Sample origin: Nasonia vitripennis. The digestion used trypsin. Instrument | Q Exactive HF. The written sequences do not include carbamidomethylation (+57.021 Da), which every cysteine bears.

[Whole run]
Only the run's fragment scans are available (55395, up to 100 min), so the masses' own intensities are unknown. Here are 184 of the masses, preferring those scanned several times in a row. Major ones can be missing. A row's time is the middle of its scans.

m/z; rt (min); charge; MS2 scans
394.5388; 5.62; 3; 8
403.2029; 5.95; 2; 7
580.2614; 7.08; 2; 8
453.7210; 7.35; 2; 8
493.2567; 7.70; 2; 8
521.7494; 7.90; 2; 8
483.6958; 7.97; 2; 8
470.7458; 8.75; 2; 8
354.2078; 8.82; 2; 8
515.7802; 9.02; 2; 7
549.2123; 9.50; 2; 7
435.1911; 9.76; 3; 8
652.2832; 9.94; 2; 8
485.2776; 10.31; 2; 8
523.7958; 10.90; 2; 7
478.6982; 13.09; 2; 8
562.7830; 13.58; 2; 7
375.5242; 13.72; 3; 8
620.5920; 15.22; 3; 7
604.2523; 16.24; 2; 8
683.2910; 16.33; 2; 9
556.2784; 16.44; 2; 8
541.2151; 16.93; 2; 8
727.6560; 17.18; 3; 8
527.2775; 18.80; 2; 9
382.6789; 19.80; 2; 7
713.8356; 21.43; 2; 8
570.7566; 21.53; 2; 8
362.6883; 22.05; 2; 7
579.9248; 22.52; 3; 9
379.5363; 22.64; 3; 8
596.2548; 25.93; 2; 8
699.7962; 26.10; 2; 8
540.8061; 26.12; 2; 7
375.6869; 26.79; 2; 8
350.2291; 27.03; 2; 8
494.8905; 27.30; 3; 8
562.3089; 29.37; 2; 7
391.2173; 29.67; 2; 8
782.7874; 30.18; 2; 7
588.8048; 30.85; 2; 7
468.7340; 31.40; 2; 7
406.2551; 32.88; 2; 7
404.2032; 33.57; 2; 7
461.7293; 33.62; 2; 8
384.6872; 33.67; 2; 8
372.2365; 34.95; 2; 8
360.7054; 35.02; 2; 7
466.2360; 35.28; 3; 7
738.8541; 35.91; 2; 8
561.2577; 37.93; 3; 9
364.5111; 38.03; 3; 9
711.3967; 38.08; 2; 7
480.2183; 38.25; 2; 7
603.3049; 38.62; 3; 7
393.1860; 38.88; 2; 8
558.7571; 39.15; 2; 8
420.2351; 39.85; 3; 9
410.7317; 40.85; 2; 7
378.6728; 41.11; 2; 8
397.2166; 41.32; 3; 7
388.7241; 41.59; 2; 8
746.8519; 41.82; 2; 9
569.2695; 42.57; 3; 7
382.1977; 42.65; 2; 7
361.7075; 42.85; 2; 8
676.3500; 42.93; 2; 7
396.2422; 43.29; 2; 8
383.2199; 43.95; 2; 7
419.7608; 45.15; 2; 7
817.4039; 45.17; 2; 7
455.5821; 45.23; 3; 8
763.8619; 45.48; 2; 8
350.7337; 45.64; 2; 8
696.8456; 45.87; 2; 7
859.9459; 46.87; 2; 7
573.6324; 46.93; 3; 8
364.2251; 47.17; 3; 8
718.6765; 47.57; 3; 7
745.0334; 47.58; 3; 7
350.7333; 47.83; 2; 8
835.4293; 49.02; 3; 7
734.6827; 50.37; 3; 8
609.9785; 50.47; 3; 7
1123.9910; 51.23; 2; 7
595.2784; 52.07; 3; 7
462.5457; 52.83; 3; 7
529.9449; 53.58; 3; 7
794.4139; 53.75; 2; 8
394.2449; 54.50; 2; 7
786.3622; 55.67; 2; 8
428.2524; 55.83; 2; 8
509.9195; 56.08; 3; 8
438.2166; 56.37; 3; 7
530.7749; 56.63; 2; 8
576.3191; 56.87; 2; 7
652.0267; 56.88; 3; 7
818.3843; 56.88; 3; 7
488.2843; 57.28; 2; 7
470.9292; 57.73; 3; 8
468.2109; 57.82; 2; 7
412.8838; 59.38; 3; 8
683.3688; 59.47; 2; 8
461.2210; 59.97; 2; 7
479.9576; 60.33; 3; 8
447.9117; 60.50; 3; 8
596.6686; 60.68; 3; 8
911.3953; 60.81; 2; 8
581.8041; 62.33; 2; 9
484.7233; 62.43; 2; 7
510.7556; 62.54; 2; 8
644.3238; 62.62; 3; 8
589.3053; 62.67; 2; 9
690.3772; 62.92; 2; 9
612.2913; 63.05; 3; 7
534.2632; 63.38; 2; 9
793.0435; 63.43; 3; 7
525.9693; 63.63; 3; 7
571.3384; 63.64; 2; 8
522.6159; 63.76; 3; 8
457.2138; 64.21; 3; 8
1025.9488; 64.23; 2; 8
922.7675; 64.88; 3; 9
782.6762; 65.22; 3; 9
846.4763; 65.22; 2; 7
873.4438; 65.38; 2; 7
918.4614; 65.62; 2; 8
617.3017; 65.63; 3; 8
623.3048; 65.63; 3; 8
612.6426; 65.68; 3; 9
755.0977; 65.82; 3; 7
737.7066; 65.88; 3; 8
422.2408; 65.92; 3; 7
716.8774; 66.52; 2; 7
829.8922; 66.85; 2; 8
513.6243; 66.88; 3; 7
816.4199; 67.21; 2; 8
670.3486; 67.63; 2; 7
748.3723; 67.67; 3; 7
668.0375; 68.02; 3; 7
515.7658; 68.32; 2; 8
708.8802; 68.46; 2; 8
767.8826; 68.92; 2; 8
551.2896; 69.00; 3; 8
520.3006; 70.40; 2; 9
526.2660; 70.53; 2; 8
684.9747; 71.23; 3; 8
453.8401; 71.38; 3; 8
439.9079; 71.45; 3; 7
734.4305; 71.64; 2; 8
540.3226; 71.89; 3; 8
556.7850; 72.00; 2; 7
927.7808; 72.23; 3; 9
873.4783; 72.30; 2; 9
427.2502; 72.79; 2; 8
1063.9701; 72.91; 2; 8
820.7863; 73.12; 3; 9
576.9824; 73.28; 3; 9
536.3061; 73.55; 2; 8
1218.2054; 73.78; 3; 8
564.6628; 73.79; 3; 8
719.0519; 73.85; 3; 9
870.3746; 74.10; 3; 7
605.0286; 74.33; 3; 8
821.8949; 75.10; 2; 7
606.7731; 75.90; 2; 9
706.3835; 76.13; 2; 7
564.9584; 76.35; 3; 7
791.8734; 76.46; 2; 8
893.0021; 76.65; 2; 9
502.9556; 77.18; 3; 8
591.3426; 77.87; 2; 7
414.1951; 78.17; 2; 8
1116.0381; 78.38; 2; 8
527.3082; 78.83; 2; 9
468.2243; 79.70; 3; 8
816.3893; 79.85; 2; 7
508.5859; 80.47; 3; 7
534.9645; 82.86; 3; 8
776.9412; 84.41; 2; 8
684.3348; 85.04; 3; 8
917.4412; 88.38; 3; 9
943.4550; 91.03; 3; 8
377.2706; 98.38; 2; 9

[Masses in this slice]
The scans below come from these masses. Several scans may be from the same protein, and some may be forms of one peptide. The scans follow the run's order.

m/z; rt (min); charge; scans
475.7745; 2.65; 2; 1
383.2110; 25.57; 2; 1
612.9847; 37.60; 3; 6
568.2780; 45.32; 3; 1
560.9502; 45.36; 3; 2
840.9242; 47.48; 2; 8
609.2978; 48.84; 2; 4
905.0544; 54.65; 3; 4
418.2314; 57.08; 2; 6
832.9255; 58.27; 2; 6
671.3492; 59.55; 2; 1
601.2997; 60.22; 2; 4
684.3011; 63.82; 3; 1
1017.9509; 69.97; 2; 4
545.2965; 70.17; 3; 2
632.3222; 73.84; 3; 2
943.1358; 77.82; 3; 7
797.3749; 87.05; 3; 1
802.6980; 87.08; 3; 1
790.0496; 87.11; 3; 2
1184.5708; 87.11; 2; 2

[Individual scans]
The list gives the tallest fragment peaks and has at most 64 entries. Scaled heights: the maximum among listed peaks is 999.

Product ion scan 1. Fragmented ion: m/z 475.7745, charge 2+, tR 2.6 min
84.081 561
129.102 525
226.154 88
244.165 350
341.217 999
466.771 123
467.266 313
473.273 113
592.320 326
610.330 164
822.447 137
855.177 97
Interpreted peaks: 341.22 (y3), 84.08 (immonium K-NH3), 129.10 (y1-H2O), 244.17 (y2), 592.32 (b5-H2O), 467.27 (parent-NH3^2), 610.33 (b5), 822.45 (y7), 466.77 (parent-H2O^2), 473.27 (b4), 226.15 (y2-H2O)
Candidate: KTDKHPPK
ID confidence: 0.99

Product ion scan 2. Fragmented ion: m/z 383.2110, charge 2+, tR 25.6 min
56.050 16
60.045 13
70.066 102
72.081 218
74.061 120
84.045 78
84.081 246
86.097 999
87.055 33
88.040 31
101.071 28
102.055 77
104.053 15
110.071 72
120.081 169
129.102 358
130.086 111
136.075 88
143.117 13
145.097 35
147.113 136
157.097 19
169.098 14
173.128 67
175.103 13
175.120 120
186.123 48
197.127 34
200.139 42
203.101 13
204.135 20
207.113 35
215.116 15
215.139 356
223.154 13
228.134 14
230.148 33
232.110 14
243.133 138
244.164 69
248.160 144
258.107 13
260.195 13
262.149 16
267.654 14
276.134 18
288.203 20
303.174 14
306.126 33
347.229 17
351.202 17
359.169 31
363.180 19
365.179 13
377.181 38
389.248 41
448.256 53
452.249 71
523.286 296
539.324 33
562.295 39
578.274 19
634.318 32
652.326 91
Interpreted peaks: 86.10 (immonium L/I), 129.10 (y1-H2O), 215.14 (a2), 523.29 (y5), 84.08 (immonium K-NH3), 120.08 (immonium F), 248.16 (y2), 243.13 (b2), 147.11 (y1), 74.06 (immonium T), 130.09 (y1-NH3), 652.33 (y6), 84.05 (immonium E-H2O), 102.06 (immonium E), 452.25 (y4), 377.18 (internal-AGFT), 230.15 (y2-H2O), 634.32 (y6-H2O), 276.13 (internal-AGF), 262.15 (y5^2), 258.11 (internal-EAG)
Candidate: LEAGFTK
ID confidence: 0.99

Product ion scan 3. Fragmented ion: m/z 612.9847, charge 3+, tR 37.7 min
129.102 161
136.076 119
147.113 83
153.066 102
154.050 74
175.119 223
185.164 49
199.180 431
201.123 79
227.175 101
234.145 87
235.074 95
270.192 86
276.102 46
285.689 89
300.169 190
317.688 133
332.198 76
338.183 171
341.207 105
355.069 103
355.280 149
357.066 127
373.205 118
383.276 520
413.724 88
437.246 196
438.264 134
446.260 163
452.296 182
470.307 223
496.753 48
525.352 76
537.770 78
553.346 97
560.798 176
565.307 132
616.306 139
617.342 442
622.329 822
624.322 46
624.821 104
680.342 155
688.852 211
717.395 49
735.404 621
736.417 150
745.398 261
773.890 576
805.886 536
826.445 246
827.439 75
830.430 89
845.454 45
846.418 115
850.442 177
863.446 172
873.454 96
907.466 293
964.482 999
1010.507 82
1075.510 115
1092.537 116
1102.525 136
Interpreted peaks: 773.89 (y14-CH4SO^2), 805.89 (y14^2), 199.18 (a2), 175.12 (y1), 688.85 (y12^2), 560.80 (y10^2), 446.26 (y7^2), 680.34 (y12-NH3^2), 616.31 (y11-NH3^2), 136.08 (immonium Y), 624.82 (y11^2), 227.18 (b2)
Candidate: IISM[Oxidation]QQGGDLGQVYRR
ID confidence: 0.90

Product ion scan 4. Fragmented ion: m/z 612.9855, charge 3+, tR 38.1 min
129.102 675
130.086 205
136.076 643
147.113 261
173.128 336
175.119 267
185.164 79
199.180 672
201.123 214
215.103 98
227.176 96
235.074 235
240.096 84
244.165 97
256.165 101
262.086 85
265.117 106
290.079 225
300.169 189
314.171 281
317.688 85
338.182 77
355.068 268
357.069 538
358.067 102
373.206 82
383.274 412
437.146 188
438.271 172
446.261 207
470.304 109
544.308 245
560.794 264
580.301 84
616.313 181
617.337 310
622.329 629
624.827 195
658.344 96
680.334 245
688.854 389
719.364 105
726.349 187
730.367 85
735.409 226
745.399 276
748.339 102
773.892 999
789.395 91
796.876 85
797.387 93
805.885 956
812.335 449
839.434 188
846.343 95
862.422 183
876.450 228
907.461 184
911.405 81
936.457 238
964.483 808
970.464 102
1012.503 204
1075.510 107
The same precursor as scan 3 and at about the same time. The peaks in common include scan 3's b2, y1, y7^2, y10^2, y11^2, y12^2 and y14^2.
Interpreted peaks: 773.89 (y14-CH4SO^2), 805.89 (y14^2), 199.18 (a2), 136.08 (immonium Y), 688.85 (y12^2), 175.12 (y1), 560.79 (y10^2), 680.33 (y12-NH3^2), 446.26 (y7^2), 624.83 (y11^2), 862.42 (y15^2), 616.31 (y11-NH3^2), 227.18 (b2), 797.39 (y14-NH3^2), 796.88 (y14-H2O^2)
Candidate: IISM[Oxidation]QQGGDLGQVYRR
ID confidence: 0.90
Probable second peptide in the scan: CEFMNPGGSVK/2 at m/z 613.27, with 147.11 (y1), 290.08 (b2), 437.15 (b3), 544.31 (y6), 789.40 (y8), 936.46 (y9)

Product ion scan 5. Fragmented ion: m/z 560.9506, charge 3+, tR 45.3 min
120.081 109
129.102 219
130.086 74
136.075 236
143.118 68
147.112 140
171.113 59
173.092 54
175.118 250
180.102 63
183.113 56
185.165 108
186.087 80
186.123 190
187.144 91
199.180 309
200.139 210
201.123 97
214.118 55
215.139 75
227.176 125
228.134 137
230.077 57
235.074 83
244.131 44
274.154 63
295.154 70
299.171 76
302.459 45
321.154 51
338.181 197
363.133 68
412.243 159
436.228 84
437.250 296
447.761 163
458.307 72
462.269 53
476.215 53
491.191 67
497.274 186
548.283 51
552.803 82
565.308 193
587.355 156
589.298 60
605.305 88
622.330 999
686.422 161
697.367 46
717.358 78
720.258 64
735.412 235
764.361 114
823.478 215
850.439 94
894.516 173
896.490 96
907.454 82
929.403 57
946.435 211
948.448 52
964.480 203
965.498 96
Interpreted peaks: 622.33 (y5), 199.18 (a2), 437.25 (y3), 175.12 (y1), 136.08 (immonium Y), 735.41 (y6), 946.44 (b9), 200.14 (internal-QV-CO), 964.48 (y9), 338.18 (y2), 565.31 (y4), 228.13 (internal-QV), 227.18 (b2), 201.12 (internal-IS), 850.44 (y7), 605.31 (y5-NH3), 235.07 (internal-SM[Oxidation]), 907.45 (y8), 186.09 (internal-QG), 717.36 (b6), 299.17 (internal-LGQ), 363.13 (internal-SM[Oxidation]Q), 143.12 (internal-LG-CO), 491.19 (internal-SM[Oxidation]QQ), 589.30 (b5), 171.11 (internal-LG), 929.40 (b9-NH3), 230.08 (internal-GGD), 183.11 (internal-IS-H2O), 476.22 (internal-ISM[Oxidation]Q), 548.28 (y4-NH3), 321.15 (y2-NH3)
Candidate: IISM[Oxidation]QQGGDLGQVYR
ID confidence: 0.99

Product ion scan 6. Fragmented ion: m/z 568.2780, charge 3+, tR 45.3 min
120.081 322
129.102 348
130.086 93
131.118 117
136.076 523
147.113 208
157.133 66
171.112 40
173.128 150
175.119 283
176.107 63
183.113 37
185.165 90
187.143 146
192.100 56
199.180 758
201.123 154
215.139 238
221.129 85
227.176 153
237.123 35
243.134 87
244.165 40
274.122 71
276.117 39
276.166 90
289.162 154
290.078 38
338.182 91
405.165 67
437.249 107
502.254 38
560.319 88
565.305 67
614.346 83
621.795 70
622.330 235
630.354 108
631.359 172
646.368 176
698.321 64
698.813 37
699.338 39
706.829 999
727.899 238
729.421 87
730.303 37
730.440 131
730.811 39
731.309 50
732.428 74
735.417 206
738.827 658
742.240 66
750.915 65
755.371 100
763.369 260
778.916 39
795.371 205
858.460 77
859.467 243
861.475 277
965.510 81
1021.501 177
Against scan 5, the neutral mass is about 21.98 Da heavier. The peaks in common include scan 5's b2, y1, y2, y3, y4, y5 and y6.
Interpreted peaks: 706.83 (y13-CH4SO^2), 199.18 (a2), 738.83 (y13^2), 136.08 (immonium Y), 175.12 (y1), 763.37 (y14-CH4SO^2), 622.33 (y5), 735.42 (y6), 795.37 (y14^2), 227.18 (b2), 437.25 (y3), 338.18 (y2), 621.80 (y11^2), 565.31 (y4)
Candidate: IISM[Oxidation]QQGGDLGQVYR, carrying a sodium ion in place of a proton (+21.982 Da) at an undetermined site
ID confidence: 0.90

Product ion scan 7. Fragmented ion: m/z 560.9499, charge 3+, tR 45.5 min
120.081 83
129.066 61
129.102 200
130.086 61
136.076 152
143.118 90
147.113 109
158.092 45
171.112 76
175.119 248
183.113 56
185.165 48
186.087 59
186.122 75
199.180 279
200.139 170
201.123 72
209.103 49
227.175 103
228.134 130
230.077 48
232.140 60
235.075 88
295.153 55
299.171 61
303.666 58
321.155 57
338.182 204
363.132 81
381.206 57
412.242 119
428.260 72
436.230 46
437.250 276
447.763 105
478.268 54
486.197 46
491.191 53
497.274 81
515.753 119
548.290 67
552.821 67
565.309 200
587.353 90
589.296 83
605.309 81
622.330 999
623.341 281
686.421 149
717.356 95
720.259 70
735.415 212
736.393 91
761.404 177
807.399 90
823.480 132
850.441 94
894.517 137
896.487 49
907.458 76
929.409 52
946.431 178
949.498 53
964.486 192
The same precursor as scan 5 and at about the same time. The peaks in common include scan 5's y2, y3, y4, y5, y6, y7, y8 and y9.
Interpreted peaks: 622.33 (y5), 199.18 (a2), 437.25 (y3), 175.12 (y1), 735.42 (y6), 338.18 (y2), 565.31 (y4), 964.49 (y9), 946.43 (b9), 200.14 (internal-QV-CO), 136.08 (immonium Y), 228.13 (internal-QV), 227.18 (b2), 717.36 (b6), 850.44 (y7), 143.12 (internal-LG-CO), 235.08 (internal-SM[Oxidation]), 589.30 (b5), 605.31 (y5-NH3), 363.13 (internal-SM[Oxidation]Q), 907.46 (y8), 171.11 (internal-LG), 201.12 (internal-IS), 299.17 (internal-LGQ), 186.09 (internal-QG), 321.16 (y2-NH3), 183.11 (internal-IS-H2O), 491.19 (internal-SM[Oxidation]QQ), 929.41 (b9-NH3), 230.08 (internal-GGD), 158.09 (y1-NH3)
Candidate: IISM[Oxidation]QQGGDLGQVYR
ID confidence: 0.99

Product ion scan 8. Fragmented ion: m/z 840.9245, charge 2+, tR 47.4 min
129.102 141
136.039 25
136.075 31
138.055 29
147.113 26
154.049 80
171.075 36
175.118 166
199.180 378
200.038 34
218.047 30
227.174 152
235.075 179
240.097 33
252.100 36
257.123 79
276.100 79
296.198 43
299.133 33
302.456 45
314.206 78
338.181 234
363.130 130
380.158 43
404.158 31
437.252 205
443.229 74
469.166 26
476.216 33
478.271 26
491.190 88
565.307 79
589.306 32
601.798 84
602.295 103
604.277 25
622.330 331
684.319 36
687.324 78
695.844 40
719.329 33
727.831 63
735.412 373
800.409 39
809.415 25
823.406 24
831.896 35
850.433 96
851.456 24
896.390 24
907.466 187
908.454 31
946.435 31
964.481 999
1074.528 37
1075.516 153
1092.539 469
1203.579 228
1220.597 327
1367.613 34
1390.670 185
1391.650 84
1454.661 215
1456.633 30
The same neutral mass as scan 5, in a different charge state, but 2 min later. Recurring here: scan 5's y2, y3, y4, y5, y6, y7, y8 and y9.
Interpreted peaks: 964.48 (y9), 1092.54 (y10), 199.18 (a2), 735.41 (y6), 622.33 (y5), 1220.60 (y11), 338.18 (y2), 1203.58 (y11-NH3), 1454.66 (y13), 437.25 (y3), 907.47 (y8), 1390.67 (y13-CH4SO), 235.08 (internal-SM[Oxidation]), 175.12 (y1), 1075.52 (y10-NH3), 227.17 (b2), 363.13 (internal-SM[Oxidation]Q), 602.30 (y11-NH3^2), 850.43 (y7), 491.19 (internal-SM[Oxidation]QQ), 601.80 (y11-H2O^2), 257.12 (internal-QQ), 276.10 (internal-M[Oxidation]Q), 565.31 (y4), 314.21 (b3), 443.23 (b4-H2O), 727.83 (y13^2), 296.20 (b3-H2O), 1074.53 (y10-H2O), 684.32 (y12^2), 476.22 (internal-ISM[Oxidation]Q), 404.16 (internal-M[Oxidation]QQ), 136.08 (immonium Y)
Candidate: IISM[Oxidation]QQGGDLGQVYR
ID confidence: 0.99

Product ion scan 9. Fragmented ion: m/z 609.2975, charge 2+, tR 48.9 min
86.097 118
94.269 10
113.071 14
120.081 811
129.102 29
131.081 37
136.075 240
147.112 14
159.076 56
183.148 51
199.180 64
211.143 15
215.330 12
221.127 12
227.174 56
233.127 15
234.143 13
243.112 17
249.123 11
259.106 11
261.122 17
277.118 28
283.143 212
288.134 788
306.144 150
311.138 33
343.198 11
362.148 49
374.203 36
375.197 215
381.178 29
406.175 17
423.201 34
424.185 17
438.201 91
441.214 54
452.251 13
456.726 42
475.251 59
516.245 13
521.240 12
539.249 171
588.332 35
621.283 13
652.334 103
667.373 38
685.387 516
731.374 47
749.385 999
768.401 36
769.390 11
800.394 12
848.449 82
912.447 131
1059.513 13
Interpreted peaks: 749.39 (y7), 120.08 (immonium F), 288.13 (b3-H2O), 685.39 (y7-CH4SO), 136.08 (immonium Y), 375.20 (y7^2), 283.14 (internal-FY-CO), 539.25 (y5), 306.14 (b3), 912.45 (y8), 86.10 (immonium L/I), 652.33 (y6), 438.20 (y4), 848.45 (y8-CH4SO), 475.25 (y5-CH4SO), 159.08 (b2), 183.15 (internal-PL-CO), 731.37 (y7-H2O), 456.73 (y8^2), 131.08 (a2), 374.20 (y4-CH4SO), 588.33 (y6-CH4SO), 311.14 (internal-FY), 129.10 (y1-H2O), 381.18 (y3), 261.12 (y5-H2O^2), 211.14 (internal-PL), 147.11 (y1), 234.14 (y2), 516.25 (internal-PLTGM[Oxidation]), 1059.51 (y9), 221.13 (internal-TF-CO), 521.24 (y5-H2O), 249.12 (internal-TF), 343.20 (y7-CH4SO^2)
Candidate: GTFYPLTGM[Oxidation]SK
ID confidence: 0.99

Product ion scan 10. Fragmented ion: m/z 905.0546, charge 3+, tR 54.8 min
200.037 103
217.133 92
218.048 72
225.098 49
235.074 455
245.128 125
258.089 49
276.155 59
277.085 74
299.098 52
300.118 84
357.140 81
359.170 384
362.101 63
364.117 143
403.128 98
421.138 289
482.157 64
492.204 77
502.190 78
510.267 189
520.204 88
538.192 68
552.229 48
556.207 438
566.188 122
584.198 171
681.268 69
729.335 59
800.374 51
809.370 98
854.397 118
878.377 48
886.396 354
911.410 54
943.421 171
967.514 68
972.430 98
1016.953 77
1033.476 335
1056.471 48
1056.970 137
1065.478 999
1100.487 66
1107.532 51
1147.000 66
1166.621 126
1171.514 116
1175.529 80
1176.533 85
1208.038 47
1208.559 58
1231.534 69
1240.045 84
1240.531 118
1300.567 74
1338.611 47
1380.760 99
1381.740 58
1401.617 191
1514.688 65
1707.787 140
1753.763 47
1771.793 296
Interpreted peaks: 1065.48 (y17^2), 235.07 (b2), 556.21 (a5), 359.17 (internal-PFN), 886.40 (y14^2), 1033.48 (y17-CH4SO^2), 1771.79 (y14), 421.14 (b4), 1401.62 (y11), 943.42 (y15^2), 584.20 (b5), 364.12 (b3), 1707.79 (y14-CH4SO), 1056.97 (y17-NH3^2), 245.13 (internal-PF), 566.19 (b5-H2O), 854.40 (y14-CH4SO^2), 1171.51 (y9), 809.37 (y6), 403.13 (b4-H2O), 972.43 (y7), 217.13 (internal-PF-CO), 520.20 (b5-CH4SO), 300.12 (b3-CH4SO), 1240.05 (y20^2), 357.14 (b4-CH4SO), 1175.53 (y19^2), 1016.95 (b17^2), 277.09 (internal-M[Oxidation]E), 1300.57 (y10), 681.27 (b6), 1231.53 (y20-NH3^2), 1100.49 (y8), 1147.00 (y18^2), 1514.69 (y12), 276.16 (y2), 729.34 (internal-PFNPCL), 1107.53 (y9-CH4SO), 258.09 (internal-PC), 552.23 (y4), 1056.47 (y17-H2O^2), 1208.04 (y20-CH4SO^2), 1753.76 (y14-H2O)
Candidate: SM[Oxidation]EGYPFNPCLTEAQYKEM[Oxidation]EEK
ID confidence: 0.99

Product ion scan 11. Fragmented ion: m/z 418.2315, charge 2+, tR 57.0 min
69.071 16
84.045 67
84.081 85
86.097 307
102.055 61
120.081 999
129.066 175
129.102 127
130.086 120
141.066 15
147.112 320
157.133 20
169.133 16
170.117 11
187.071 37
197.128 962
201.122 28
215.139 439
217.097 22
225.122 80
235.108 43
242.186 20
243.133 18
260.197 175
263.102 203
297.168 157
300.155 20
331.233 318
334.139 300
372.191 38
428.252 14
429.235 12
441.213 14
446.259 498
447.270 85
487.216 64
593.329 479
Interpreted peaks: 120.08 (immonium F), 446.26 (y4), 593.33 (y5), 215.14 (a2), 147.11 (y1), 331.23 (y3), 86.10 (immonium L/I), 334.14 (internal-FDA), 263.10 (internal-FD), 260.20 (y2), 297.17 (y5^2), 129.10 (y1-H2O), 130.09 (y1-NH3), 84.08 (immonium K-NH3), 225.12 (b2-H2O), 84.05 (immonium E-H2O), 487.22 (b4-H2O), 102.06 (a1), 235.11 (internal-FD-CO), 372.19 (b3-H2O), 187.07 (internal-DA), 300.16 (internal-DAL), 242.19 (y2-H2O), 243.13 (b2), 428.25 (y4-H2O), 429.24 (y4-NH3)
Candidate: EIFDALK
ID confidence: 0.99

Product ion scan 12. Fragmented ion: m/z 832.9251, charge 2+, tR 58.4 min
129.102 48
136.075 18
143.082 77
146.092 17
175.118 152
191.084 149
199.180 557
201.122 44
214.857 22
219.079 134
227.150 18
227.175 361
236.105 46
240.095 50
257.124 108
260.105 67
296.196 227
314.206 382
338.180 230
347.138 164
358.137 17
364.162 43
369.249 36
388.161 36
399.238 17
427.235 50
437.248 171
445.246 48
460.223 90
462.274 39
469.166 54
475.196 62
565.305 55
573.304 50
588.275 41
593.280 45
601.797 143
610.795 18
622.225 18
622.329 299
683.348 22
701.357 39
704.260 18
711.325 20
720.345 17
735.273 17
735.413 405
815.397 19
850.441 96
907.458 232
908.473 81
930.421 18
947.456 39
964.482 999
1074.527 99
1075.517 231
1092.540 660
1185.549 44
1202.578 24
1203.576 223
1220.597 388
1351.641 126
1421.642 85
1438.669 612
Against scan 7, this peptide measures about 15.99 Da lighter. Shared peaks include scan 7's y2, y3, y4, y5, y6, y7, y8 and y9. Moved by the same mass: scan 7's b5 to 573.30, b6 to 701.36.
Interpreted peaks: 964.48 (y9), 1092.54 (y10), 1438.67 (y13), 199.18 (a2), 735.41 (y6), 1220.60 (y11), 314.21 (b3), 227.18 (b2), 622.33 (y5), 907.46 (y8), 1075.52 (y10-NH3), 338.18 (y2), 296.20 (b3-H2O), 1203.58 (y11-NH3), 437.25 (y3), 347.14 (internal-SMQ), 175.12 (y1), 191.08 (internal-SM-CO), 601.80 (y11-H2O^2), 219.08 (internal-SM), 1351.64 (y12), 257.12 (internal-QQ), 1074.53 (y10-H2O), 850.44 (y7), 460.22 (internal-ISMQ), 1421.64 (y13-NH3), 260.11 (internal-MQ), 475.20 (internal-SMQQ), 565.31 (y4), 573.30 (b5), 427.24 (b4-H2O), 445.25 (b4), 201.12 (internal-IS), 947.46 (y9-NH3), 701.36 (b6), 388.16 (internal-MQQ), 1202.58 (y11-H2O), 683.35 (b6-H2O), 711.33 (y13-NH3^2), 815.40 (b8), 136.08 (immonium Y), 358.14 (internal-QGGD)
Candidate: IISMQQGGDLGQVYR
ID confidence: 0.99

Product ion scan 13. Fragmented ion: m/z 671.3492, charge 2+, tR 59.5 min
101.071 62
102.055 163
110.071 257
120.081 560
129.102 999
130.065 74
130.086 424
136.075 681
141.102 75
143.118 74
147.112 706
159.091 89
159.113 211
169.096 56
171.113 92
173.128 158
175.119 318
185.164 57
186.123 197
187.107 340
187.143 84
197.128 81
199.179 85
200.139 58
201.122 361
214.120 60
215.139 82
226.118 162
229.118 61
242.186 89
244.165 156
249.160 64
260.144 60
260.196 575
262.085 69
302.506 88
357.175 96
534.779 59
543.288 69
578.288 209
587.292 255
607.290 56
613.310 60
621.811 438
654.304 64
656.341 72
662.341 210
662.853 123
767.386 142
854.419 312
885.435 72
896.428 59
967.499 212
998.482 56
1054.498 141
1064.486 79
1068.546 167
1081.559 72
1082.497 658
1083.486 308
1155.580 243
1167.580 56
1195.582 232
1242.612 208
Interpreted peaks: 129.10 (y1-H2O), 147.11 (y1), 1082.50 (b11), 260.20 (y2), 621.81 (y12^2), 130.09 (y1-NH3), 201.12 (internal-LS), 187.11 (b2), 854.42 (y8), 1155.58 (y11), 1195.58 (b12), 967.50 (y9), 159.11 (a2), 662.34 (parent-H2O^2), 578.29 (y11^2), 1242.61 (y12), 1068.55 (y10), 102.06 (immonium E), 173.13 (internal-LS-CO), 767.39 (y7), 1054.50 (a11), 357.18 (b4-H2O), 171.11 (internal-GL), 242.19 (y2-H2O), 187.14 (internal-TL-CO), 215.14 (internal-TL), 197.13 (internal-TL-H2O), 1064.49 (b11-H2O), 143.12 (internal-GL-CO), 534.78 (y10^2), 896.43 (b9), 1167.58 (a12), 169.10 (b2-H2O)
Candidate: VSSTLSGLEGELK with a sodium ion in place of a proton (+21.982 Da); the site is not settled
ID confidence: 0.90

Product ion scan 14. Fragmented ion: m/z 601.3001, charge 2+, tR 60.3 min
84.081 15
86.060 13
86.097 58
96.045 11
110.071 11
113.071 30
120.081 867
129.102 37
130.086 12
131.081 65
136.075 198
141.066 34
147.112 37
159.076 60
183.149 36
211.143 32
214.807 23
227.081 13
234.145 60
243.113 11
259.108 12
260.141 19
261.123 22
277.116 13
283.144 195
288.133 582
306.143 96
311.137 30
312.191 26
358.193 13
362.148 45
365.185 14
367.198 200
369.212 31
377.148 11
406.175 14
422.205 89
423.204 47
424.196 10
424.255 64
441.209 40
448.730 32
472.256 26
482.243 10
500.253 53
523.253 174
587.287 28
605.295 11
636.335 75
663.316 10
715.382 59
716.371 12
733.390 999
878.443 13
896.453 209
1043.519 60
Compared with scan 9, the neutral mass is about 15.99 Da lighter. The peaks in common include that scan's b2, b3, y1 and y2. Moved by the same mass: that scan's y3 to 365.19, y4 to 422.21, y5 to 523.25, y6 to 636.34, y7 to 733.39.
Interpreted peaks: 733.39 (y7), 120.08 (immonium F), 288.13 (b3-H2O), 896.45 (y8), 367.20 (y7^2), 136.08 (immonium Y), 283.14 (internal-FY-CO), 523.25 (y5), 306.14 (b3), 422.21 (y4), 636.34 (y6), 131.08 (a2), 234.15 (y2), 159.08 (b2), 1043.52 (y9), 715.38 (y7-H2O), 86.10 (immonium L/I), 500.25 (internal-PLTGM), 147.11 (y1), 129.10 (y1-H2O), 183.15 (internal-PL-CO), 141.07 (b2-H2O), 448.73 (y8^2), 211.14 (internal-PL), 369.21 (internal-PLTG), 311.14 (internal-FY), 587.29 (internal-PLTGMS), 312.19 (internal-PLT), 261.12 (internal-YP), 84.08 (immonium K-NH3), 365.19 (y3), 878.44 (y8-H2O), 358.19 (y7-H2O^2), 130.09 (y1-NH3), 377.15 (internal-TGMS)
Candidate: GTFYPLTGMSK
ID confidence: 0.99

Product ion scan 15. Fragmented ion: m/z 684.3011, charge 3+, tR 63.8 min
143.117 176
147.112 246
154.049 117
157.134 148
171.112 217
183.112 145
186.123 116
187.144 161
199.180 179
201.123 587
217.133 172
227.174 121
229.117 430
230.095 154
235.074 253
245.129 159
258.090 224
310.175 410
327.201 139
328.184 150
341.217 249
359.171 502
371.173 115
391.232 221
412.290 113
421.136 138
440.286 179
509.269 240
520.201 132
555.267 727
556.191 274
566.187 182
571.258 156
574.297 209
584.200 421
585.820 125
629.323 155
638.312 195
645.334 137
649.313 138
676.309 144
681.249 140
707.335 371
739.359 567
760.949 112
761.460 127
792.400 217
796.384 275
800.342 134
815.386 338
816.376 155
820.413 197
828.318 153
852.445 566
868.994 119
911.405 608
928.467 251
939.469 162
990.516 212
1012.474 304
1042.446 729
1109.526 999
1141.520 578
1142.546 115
Compared with scan 10, this peptide measures about 662.26 Da lighter. The peaks in common include that scan's b2, b4 and b5. Shifted by that mass: scan 10's y6 to 147.11 (y1 here), y7 to 310.18 (y2 here), y10 to 638.31 (y5 here), y11 to 739.36 (y6 here), y12 to 852.45 (y7 here).
Interpreted peaks: 1109.53 (y9), 555.27 (y9^2), 739.36 (y6), 852.45 (y7), 359.17 (internal-PFN), 584.20 (b5), 310.18 (y2), 1012.47 (y8), 235.07 (b2), 147.11 (y1), 509.27 (y4), 638.31 (y5), 566.19 (b5-H2O), 828.32 (b7), 681.25 (b6), 421.14 (b4), 520.20 (b5-CH4SO), 371.17 (internal-PCL)
Candidate: SM[Oxidation]EGYPFNPCLTEAQYK
ID confidence: 0.99

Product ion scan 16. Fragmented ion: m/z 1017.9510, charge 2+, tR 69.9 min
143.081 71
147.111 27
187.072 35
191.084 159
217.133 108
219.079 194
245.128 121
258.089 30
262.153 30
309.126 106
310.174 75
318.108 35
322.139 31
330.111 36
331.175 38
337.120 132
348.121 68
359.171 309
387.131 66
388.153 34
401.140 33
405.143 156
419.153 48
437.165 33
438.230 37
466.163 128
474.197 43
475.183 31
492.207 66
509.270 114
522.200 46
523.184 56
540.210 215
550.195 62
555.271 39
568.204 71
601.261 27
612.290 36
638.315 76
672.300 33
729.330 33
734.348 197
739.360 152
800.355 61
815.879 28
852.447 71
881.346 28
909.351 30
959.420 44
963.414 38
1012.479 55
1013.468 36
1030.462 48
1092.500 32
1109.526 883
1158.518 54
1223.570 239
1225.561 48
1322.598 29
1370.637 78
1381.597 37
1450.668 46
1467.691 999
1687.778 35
Against scan 15, this peptide measures about 15.99 Da lighter. Shared peaks include that scan's y2, y4, y5, y6, y7, y8, y9 and y9^2. Moved by the same mass: scan 15's b2 to 219.08, b4 to 405.14, b5 to 568.20.
Interpreted peaks: 1467.69 (y12), 1109.53 (y9), 359.17 (internal-PFN), 1223.57 (y10), 540.21 (a5), 734.35 (y12^2), 219.08 (b2), 191.08 (a2), 405.14 (b4), 739.36 (y6), 245.13 (internal-PF), 509.27 (y4), 217.13 (internal-PF-CO), 1370.64 (y11), 638.32 (y5), 310.17 (y2), 568.20 (b5), 852.45 (y7), 348.12 (b3), 492.21 (internal-EAQY), 387.13 (b4-H2O), 550.20 (b5-H2O), 1012.48 (y8), 1450.67 (y12-NH3), 555.27 (y9^2), 438.23 (y3), 612.29 (y10^2), 330.11 (b3-H2O), 1687.78 (y14), 187.07 (internal-EG), 318.11 (internal-MEG), 672.30 (internal-PCLTEA), 1092.50 (y9-NH3), 258.09 (internal-PC), 909.35 (b8-NH3), 815.88 (y13^2), 601.26 (internal-PCLTE), 147.11 (y1)
Candidate: SMEGYPFNPCLTEAQYK
ID confidence: 0.99

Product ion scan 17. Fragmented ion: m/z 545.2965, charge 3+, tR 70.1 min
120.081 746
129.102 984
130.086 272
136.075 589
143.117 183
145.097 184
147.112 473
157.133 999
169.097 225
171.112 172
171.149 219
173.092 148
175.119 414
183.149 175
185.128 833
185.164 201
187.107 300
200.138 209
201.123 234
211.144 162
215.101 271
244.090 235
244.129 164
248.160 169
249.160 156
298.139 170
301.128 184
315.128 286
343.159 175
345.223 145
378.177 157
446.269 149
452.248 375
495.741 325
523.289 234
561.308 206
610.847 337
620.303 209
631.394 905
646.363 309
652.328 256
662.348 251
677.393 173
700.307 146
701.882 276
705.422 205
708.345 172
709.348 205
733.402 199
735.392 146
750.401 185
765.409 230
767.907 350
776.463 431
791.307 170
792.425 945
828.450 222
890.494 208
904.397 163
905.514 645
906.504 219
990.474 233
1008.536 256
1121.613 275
Relative to scan 2, this peptide measures about 868.46 Da heavier. Recurring here: scan 2's y1, y2, y4, y5 and y6.
Interpreted peaks: 129.10 (y1-H2O), 120.08 (immonium F), 147.11 (y1), 452.25 (y4), 767.91 (y14^2), 610.85 (y11^2), 646.36 (y12^2), 187.11 (a2), 315.13 (internal-DQA), 701.88 (y13-NH3^2), 1121.61 (y10), 130.09 (y1-NH3), 215.10 (b2), 652.33 (y6), 1008.54 (y9), 523.29 (y5), 765.41 (y7), 561.31 (y10^2), 343.16 (b3), 248.16 (y2), 735.39 (b14-H2O^2)
Candidate: VDQAVLDKLEAGFTK
ID confidence: 0.99

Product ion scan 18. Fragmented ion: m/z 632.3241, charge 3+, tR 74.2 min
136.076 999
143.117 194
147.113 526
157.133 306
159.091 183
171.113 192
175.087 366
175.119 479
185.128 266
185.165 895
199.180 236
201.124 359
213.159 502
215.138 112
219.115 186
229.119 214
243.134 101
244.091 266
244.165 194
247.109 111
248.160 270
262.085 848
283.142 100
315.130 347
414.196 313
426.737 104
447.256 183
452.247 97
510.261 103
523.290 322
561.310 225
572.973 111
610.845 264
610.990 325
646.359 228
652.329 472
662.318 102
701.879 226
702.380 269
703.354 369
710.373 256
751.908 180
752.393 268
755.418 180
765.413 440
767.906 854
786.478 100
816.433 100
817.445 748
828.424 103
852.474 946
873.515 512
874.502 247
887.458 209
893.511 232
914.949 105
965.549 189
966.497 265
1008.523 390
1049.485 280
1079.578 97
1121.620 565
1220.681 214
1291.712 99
Compared with scan 17, the neutral mass is about 261.08 Da heavier. Recurring here: that scan's y6, y7, y9, y10, y10^2, y11^2, y12^2 and y14^2.
Interpreted peaks: 767.91 (y14^2), 262.09 (b3), 817.45 (y15^2), 1121.62 (y10), 147.11 (y1), 652.33 (y6), 765.41 (y7), 1008.52 (y9), 315.13 (internal-DQA), 610.99 (parent-CH4SO^3), 523.29 (y5), 414.20 (internal-VDQA), 248.16 (y2), 702.38 (y13-NH3^2 13C), 610.85 (y11^2), 893.51 (y8), 646.36 (y12^2), 701.88 (y13-NH3^2), 561.31 (y10^2), 1220.68 (y11), 447.26 (y8^2), 1291.71 (y12), 452.25 (y4)
Candidate: GGM[Oxidation]VDQAVLDKLEAGFTK
ID confidence: 0.99

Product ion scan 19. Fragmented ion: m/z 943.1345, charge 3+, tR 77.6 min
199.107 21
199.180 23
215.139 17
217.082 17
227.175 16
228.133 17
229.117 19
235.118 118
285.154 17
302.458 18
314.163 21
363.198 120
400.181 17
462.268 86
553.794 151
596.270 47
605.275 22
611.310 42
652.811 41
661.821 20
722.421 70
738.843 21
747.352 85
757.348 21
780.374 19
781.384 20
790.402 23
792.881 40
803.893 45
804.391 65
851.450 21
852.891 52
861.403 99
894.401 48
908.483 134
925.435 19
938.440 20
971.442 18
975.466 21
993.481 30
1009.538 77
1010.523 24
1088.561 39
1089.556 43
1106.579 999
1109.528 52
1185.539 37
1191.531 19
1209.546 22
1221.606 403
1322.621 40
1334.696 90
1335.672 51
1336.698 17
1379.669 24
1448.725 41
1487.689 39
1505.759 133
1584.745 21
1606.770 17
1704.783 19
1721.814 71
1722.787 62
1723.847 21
Interpreted peaks: 1106.58 (y10), 1221.61 (y11), 553.79 (y10^2), 908.48 (y8), 1505.76 (y14), 363.20 (y3), 235.12 (b2), 861.40 (b16^2), 1334.70 (y12), 462.27 (y4), 747.35 (b14^2), 1009.54 (y9), 1721.81 (b16), 722.42 (y6), 804.39 (b15^2 13C), 852.89 (b16-NH3^2), 894.40 (b8), 596.27 (b11-H2O^2), 803.89 (b15^2), 1089.56 (y10-NH3), 611.31 (y11^2), 1448.73 (y13), 652.81 (b12-H2O^2), 1322.62 (b12), 1088.56 (y10-H2O), 993.48 (b9), 1379.67 (b13), 1209.55 (b11), 605.28 (b11^2), 738.84 (b14-NH3^2), 314.16 (b3-H2O), 199.11 (internal-PT), 851.45 (y7), 975.47 (b9-H2O), 661.82 (b12^2), 229.12 (internal-LD), 1191.53 (b11-H2O), 1704.78 (b16-NH3), 217.08 (internal-DT), 228.13 (internal-NL), 1606.77 (b15), 215.14 (internal-TL), 400.18 (internal-GNLD), 285.15 (internal-LGN)
Candidate: HPPKDFGDVDTLGNLDPTGEFIVSTR
ID confidence: 0.99

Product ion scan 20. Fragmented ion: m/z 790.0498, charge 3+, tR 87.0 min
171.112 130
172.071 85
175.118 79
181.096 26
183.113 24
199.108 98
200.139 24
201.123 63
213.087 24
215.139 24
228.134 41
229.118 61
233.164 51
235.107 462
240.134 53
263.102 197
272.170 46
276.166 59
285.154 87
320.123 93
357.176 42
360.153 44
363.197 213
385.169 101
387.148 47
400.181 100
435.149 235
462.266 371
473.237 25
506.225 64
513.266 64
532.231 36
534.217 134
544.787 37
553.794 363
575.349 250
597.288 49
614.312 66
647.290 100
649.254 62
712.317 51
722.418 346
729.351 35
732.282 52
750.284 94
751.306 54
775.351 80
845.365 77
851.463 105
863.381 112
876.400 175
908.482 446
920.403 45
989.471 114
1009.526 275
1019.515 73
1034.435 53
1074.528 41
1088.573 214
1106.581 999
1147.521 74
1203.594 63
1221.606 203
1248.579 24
Compared with scan 19, the neutral mass is about 459.25 Da lighter. Recurring here: scan 19's y4, y6, y7, y8, y9, y10, y10^2 and y11. Shifted by that mass: that scan's b8 to 435.15 (b4 here), b9 to 534.22 (b5 here), b11 to 750.28 (b7 here), b12 to 863.38 (b8 here), b13 to 920.40 (b9 here).
Interpreted peaks: 1106.58 (y10), 235.11 (a2), 908.48 (y8), 462.27 (y4), 553.79 (y10^2), 722.42 (y6), 1009.53 (y9), 575.35 (y5), 435.15 (b4), 1088.57 (y10-H2O), 363.20 (y3), 1221.61 (y11), 263.10 (b2), 534.22 (b5), 171.11 (internal-LG), 863.38 (b8), 851.46 (y7), 385.17 (internal-PTGE), 400.18 (internal-GNLD), 199.11 (internal-PT), 750.28 (b7), 320.12 (b3), 285.15 (internal-LGN), 172.07 (internal-GN), 175.12 (y1), 845.37 (b8-H2O), 1147.52 (b11), 506.23 (a5), 1203.59 (y11-H2O), 201.12 (internal-LD-CO), 229.12 (internal-LD), 276.17 (y2), 1034.44 (b10), 732.28 (b7-H2O), 387.15 (internal-GDVD), 920.40 (b9), 228.13 (internal-NL), 544.79 (y10-H2O^2), 181.10 (internal-PT-H2O), 215.14 (internal-TL), 213.09 (internal-DP), 200.14 (internal-NL-CO)
Candidate: DFGDVDTLGNLDPTGEFIVSTR
ID confidence: 0.99

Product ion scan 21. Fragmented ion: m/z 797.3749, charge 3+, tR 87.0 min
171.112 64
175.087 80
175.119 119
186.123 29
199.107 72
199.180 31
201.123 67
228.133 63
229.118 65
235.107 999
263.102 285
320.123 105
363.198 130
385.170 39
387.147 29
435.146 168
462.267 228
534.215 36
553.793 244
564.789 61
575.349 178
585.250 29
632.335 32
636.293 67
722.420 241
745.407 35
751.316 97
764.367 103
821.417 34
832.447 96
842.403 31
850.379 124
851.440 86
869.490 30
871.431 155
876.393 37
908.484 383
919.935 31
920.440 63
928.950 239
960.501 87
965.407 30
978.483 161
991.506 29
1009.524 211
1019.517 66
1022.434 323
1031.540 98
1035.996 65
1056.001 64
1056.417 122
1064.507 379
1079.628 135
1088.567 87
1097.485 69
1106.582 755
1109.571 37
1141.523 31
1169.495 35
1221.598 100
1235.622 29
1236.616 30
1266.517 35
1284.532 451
Interpreted peaks: no assignments
Candidate: no peptide assigned

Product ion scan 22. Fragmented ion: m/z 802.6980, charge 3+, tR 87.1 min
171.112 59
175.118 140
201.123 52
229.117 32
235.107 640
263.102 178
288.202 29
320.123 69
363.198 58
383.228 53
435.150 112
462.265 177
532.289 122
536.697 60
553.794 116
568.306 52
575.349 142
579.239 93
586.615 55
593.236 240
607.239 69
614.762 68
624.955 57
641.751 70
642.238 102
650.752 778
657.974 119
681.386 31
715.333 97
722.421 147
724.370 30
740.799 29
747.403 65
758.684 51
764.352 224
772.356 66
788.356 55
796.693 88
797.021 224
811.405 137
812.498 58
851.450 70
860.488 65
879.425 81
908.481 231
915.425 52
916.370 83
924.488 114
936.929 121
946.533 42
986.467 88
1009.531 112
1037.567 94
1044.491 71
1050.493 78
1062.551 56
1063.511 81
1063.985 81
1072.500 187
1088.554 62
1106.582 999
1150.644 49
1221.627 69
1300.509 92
Interpreted peaks: no assignments
Candidate: unknown

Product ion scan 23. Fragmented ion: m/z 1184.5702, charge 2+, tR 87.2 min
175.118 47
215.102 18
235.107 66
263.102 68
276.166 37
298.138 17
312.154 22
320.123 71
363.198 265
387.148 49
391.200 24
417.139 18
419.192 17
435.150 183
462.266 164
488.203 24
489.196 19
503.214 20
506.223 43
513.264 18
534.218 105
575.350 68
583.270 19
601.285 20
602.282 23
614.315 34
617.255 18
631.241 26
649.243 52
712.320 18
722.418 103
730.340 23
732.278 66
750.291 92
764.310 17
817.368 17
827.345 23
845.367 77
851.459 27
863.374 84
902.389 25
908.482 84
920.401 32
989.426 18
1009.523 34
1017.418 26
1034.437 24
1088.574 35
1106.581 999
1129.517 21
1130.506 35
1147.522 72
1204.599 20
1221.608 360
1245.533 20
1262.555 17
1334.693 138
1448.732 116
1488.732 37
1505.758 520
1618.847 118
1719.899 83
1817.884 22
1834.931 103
The same neutral mass as scan 20, at another charge and at about the same time. Shared peaks include that scan's y4, y5, y6, y7, y8, y9, y10 and y11.
Interpreted peaks: 1106.58 (y10), 1505.76 (y14), 1221.61 (y11), 363.20 (y3), 435.15 (b4), 462.27 (y4), 1334.69 (y12), 1618.85 (y15), 1448.73 (y13), 534.22 (b5), 722.42 (y6), 750.29 (b7), 863.37 (b8), 908.48 (y8), 1719.90 (y16), 845.37 (b8-H2O), 1147.52 (b11), 320.12 (b3), 575.35 (y5), 263.10 (b2), 235.11 (a2), 732.28 (b7-H2O), 649.24 (b6), 387.15 (internal-GDVD), 175.12 (y1), 506.22 (a5), 276.17 (y2), 1488.73 (y14-NH3), 1130.51 (b11-NH3), 1088.57 (y10-H2O), 1009.52 (y9), 920.40 (b9), 851.46 (y7), 1017.42 (b10-NH3), 902.39 (b9-H2O), 1034.44 (b10), 1817.88 (y17-NH3), 1129.52 (b11-H2O), 1245.53 (b12-NH3), 417.14 (b4-H2O), 215.10 (internal-DV), 419.19 (internal-FGDV), 1262.56 (b12)
Candidate: DFGDVDTLGNLDPTGEFIVSTR
ID confidence: 0.99

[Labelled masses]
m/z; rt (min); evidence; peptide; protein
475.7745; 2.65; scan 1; KTDKHPPK; arginine kinase (A0A7M7QZS6)
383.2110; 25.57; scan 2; LEAGFTK; arginine kinase (A0A7M7QZS6)
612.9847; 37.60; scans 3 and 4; IISM[Oxidation]QQGGDLGQVYRR; arginine kinase (A0A7M7QZS6)
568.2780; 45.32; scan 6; IISM[Oxidation]QQGGDLGQVYR, carrying a sodium ion in place of a proton (+21.982 Da) at an undetermined site; arginine kinase (A0A7M7QZS6)
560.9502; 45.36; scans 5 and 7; IISM[Oxidation]QQGGDLGQVYR; arginine kinase (A0A7M7QZS6)
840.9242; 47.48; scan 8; IISM[Oxidation]QQGGDLGQVYR; arginine kinase (A0A7M7QZS6)
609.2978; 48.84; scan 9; GTFYPLTGM[Oxidation]SK; arginine kinase (A0A7M7QZS6)
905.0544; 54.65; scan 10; SM[Oxidation]EGYPFNPCLTEAQYKEM[Oxidation]EEK; arginine kinase (A0A7M7QZS6)
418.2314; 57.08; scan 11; EIFDALK; arginine kinase (A0A7M7QZS6)
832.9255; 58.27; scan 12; IISMQQGGDLGQVYR; arginine kinase (A0A7M7QZS6)
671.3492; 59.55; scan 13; VSSTLSGLEGELK with a sodium ion in place of a proton (+21.982 Da); the site is not settled; arginine kinase (A0A7M7QZS6)
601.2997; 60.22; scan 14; GTFYPLTGMSK; arginine kinase (A0A7M7QZS6)
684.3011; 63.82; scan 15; SM[Oxidation]EGYPFNPCLTEAQYK; arginine kinase (A0A7M7QZS6)
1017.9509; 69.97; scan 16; SMEGYPFNPCLTEAQYK; arginine kinase (A0A7M7QZS6)
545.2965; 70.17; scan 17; VDQAVLDKLEAGFTK; arginine kinase (A0A7M7QZS6)
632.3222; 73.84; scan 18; GGM[Oxidation]VDQAVLDKLEAGFTK; arginine kinase (A0A7M7QZS6)
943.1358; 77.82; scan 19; HPPKDFGDVDTLGNLDPTGEFIVSTR; arginine kinase (A0A7M7QZS6)
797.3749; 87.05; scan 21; unlabelled; -
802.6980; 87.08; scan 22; unlabelled; -
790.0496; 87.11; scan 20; DFGDVDTLGNLDPTGEFIVSTR; arginine kinase (A0A7M7QZS6)
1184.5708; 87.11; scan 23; DFGDVDTLGNLDPTGEFIVSTR; arginine kinase (A0A7M7QZS6)

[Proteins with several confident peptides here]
- Scans 1, 2, 3, 4, 5, 6, 7, 8, 9, 10, 11, 12, 13, 14, 15, 16, 17, 18, 19, 20 and 23: 13 peptides of arginine kinase (A0A7M7QZS6). These scans cover residues 46-63, 80-86, 141-170, 176-221 and 276-291 of its 402 residues.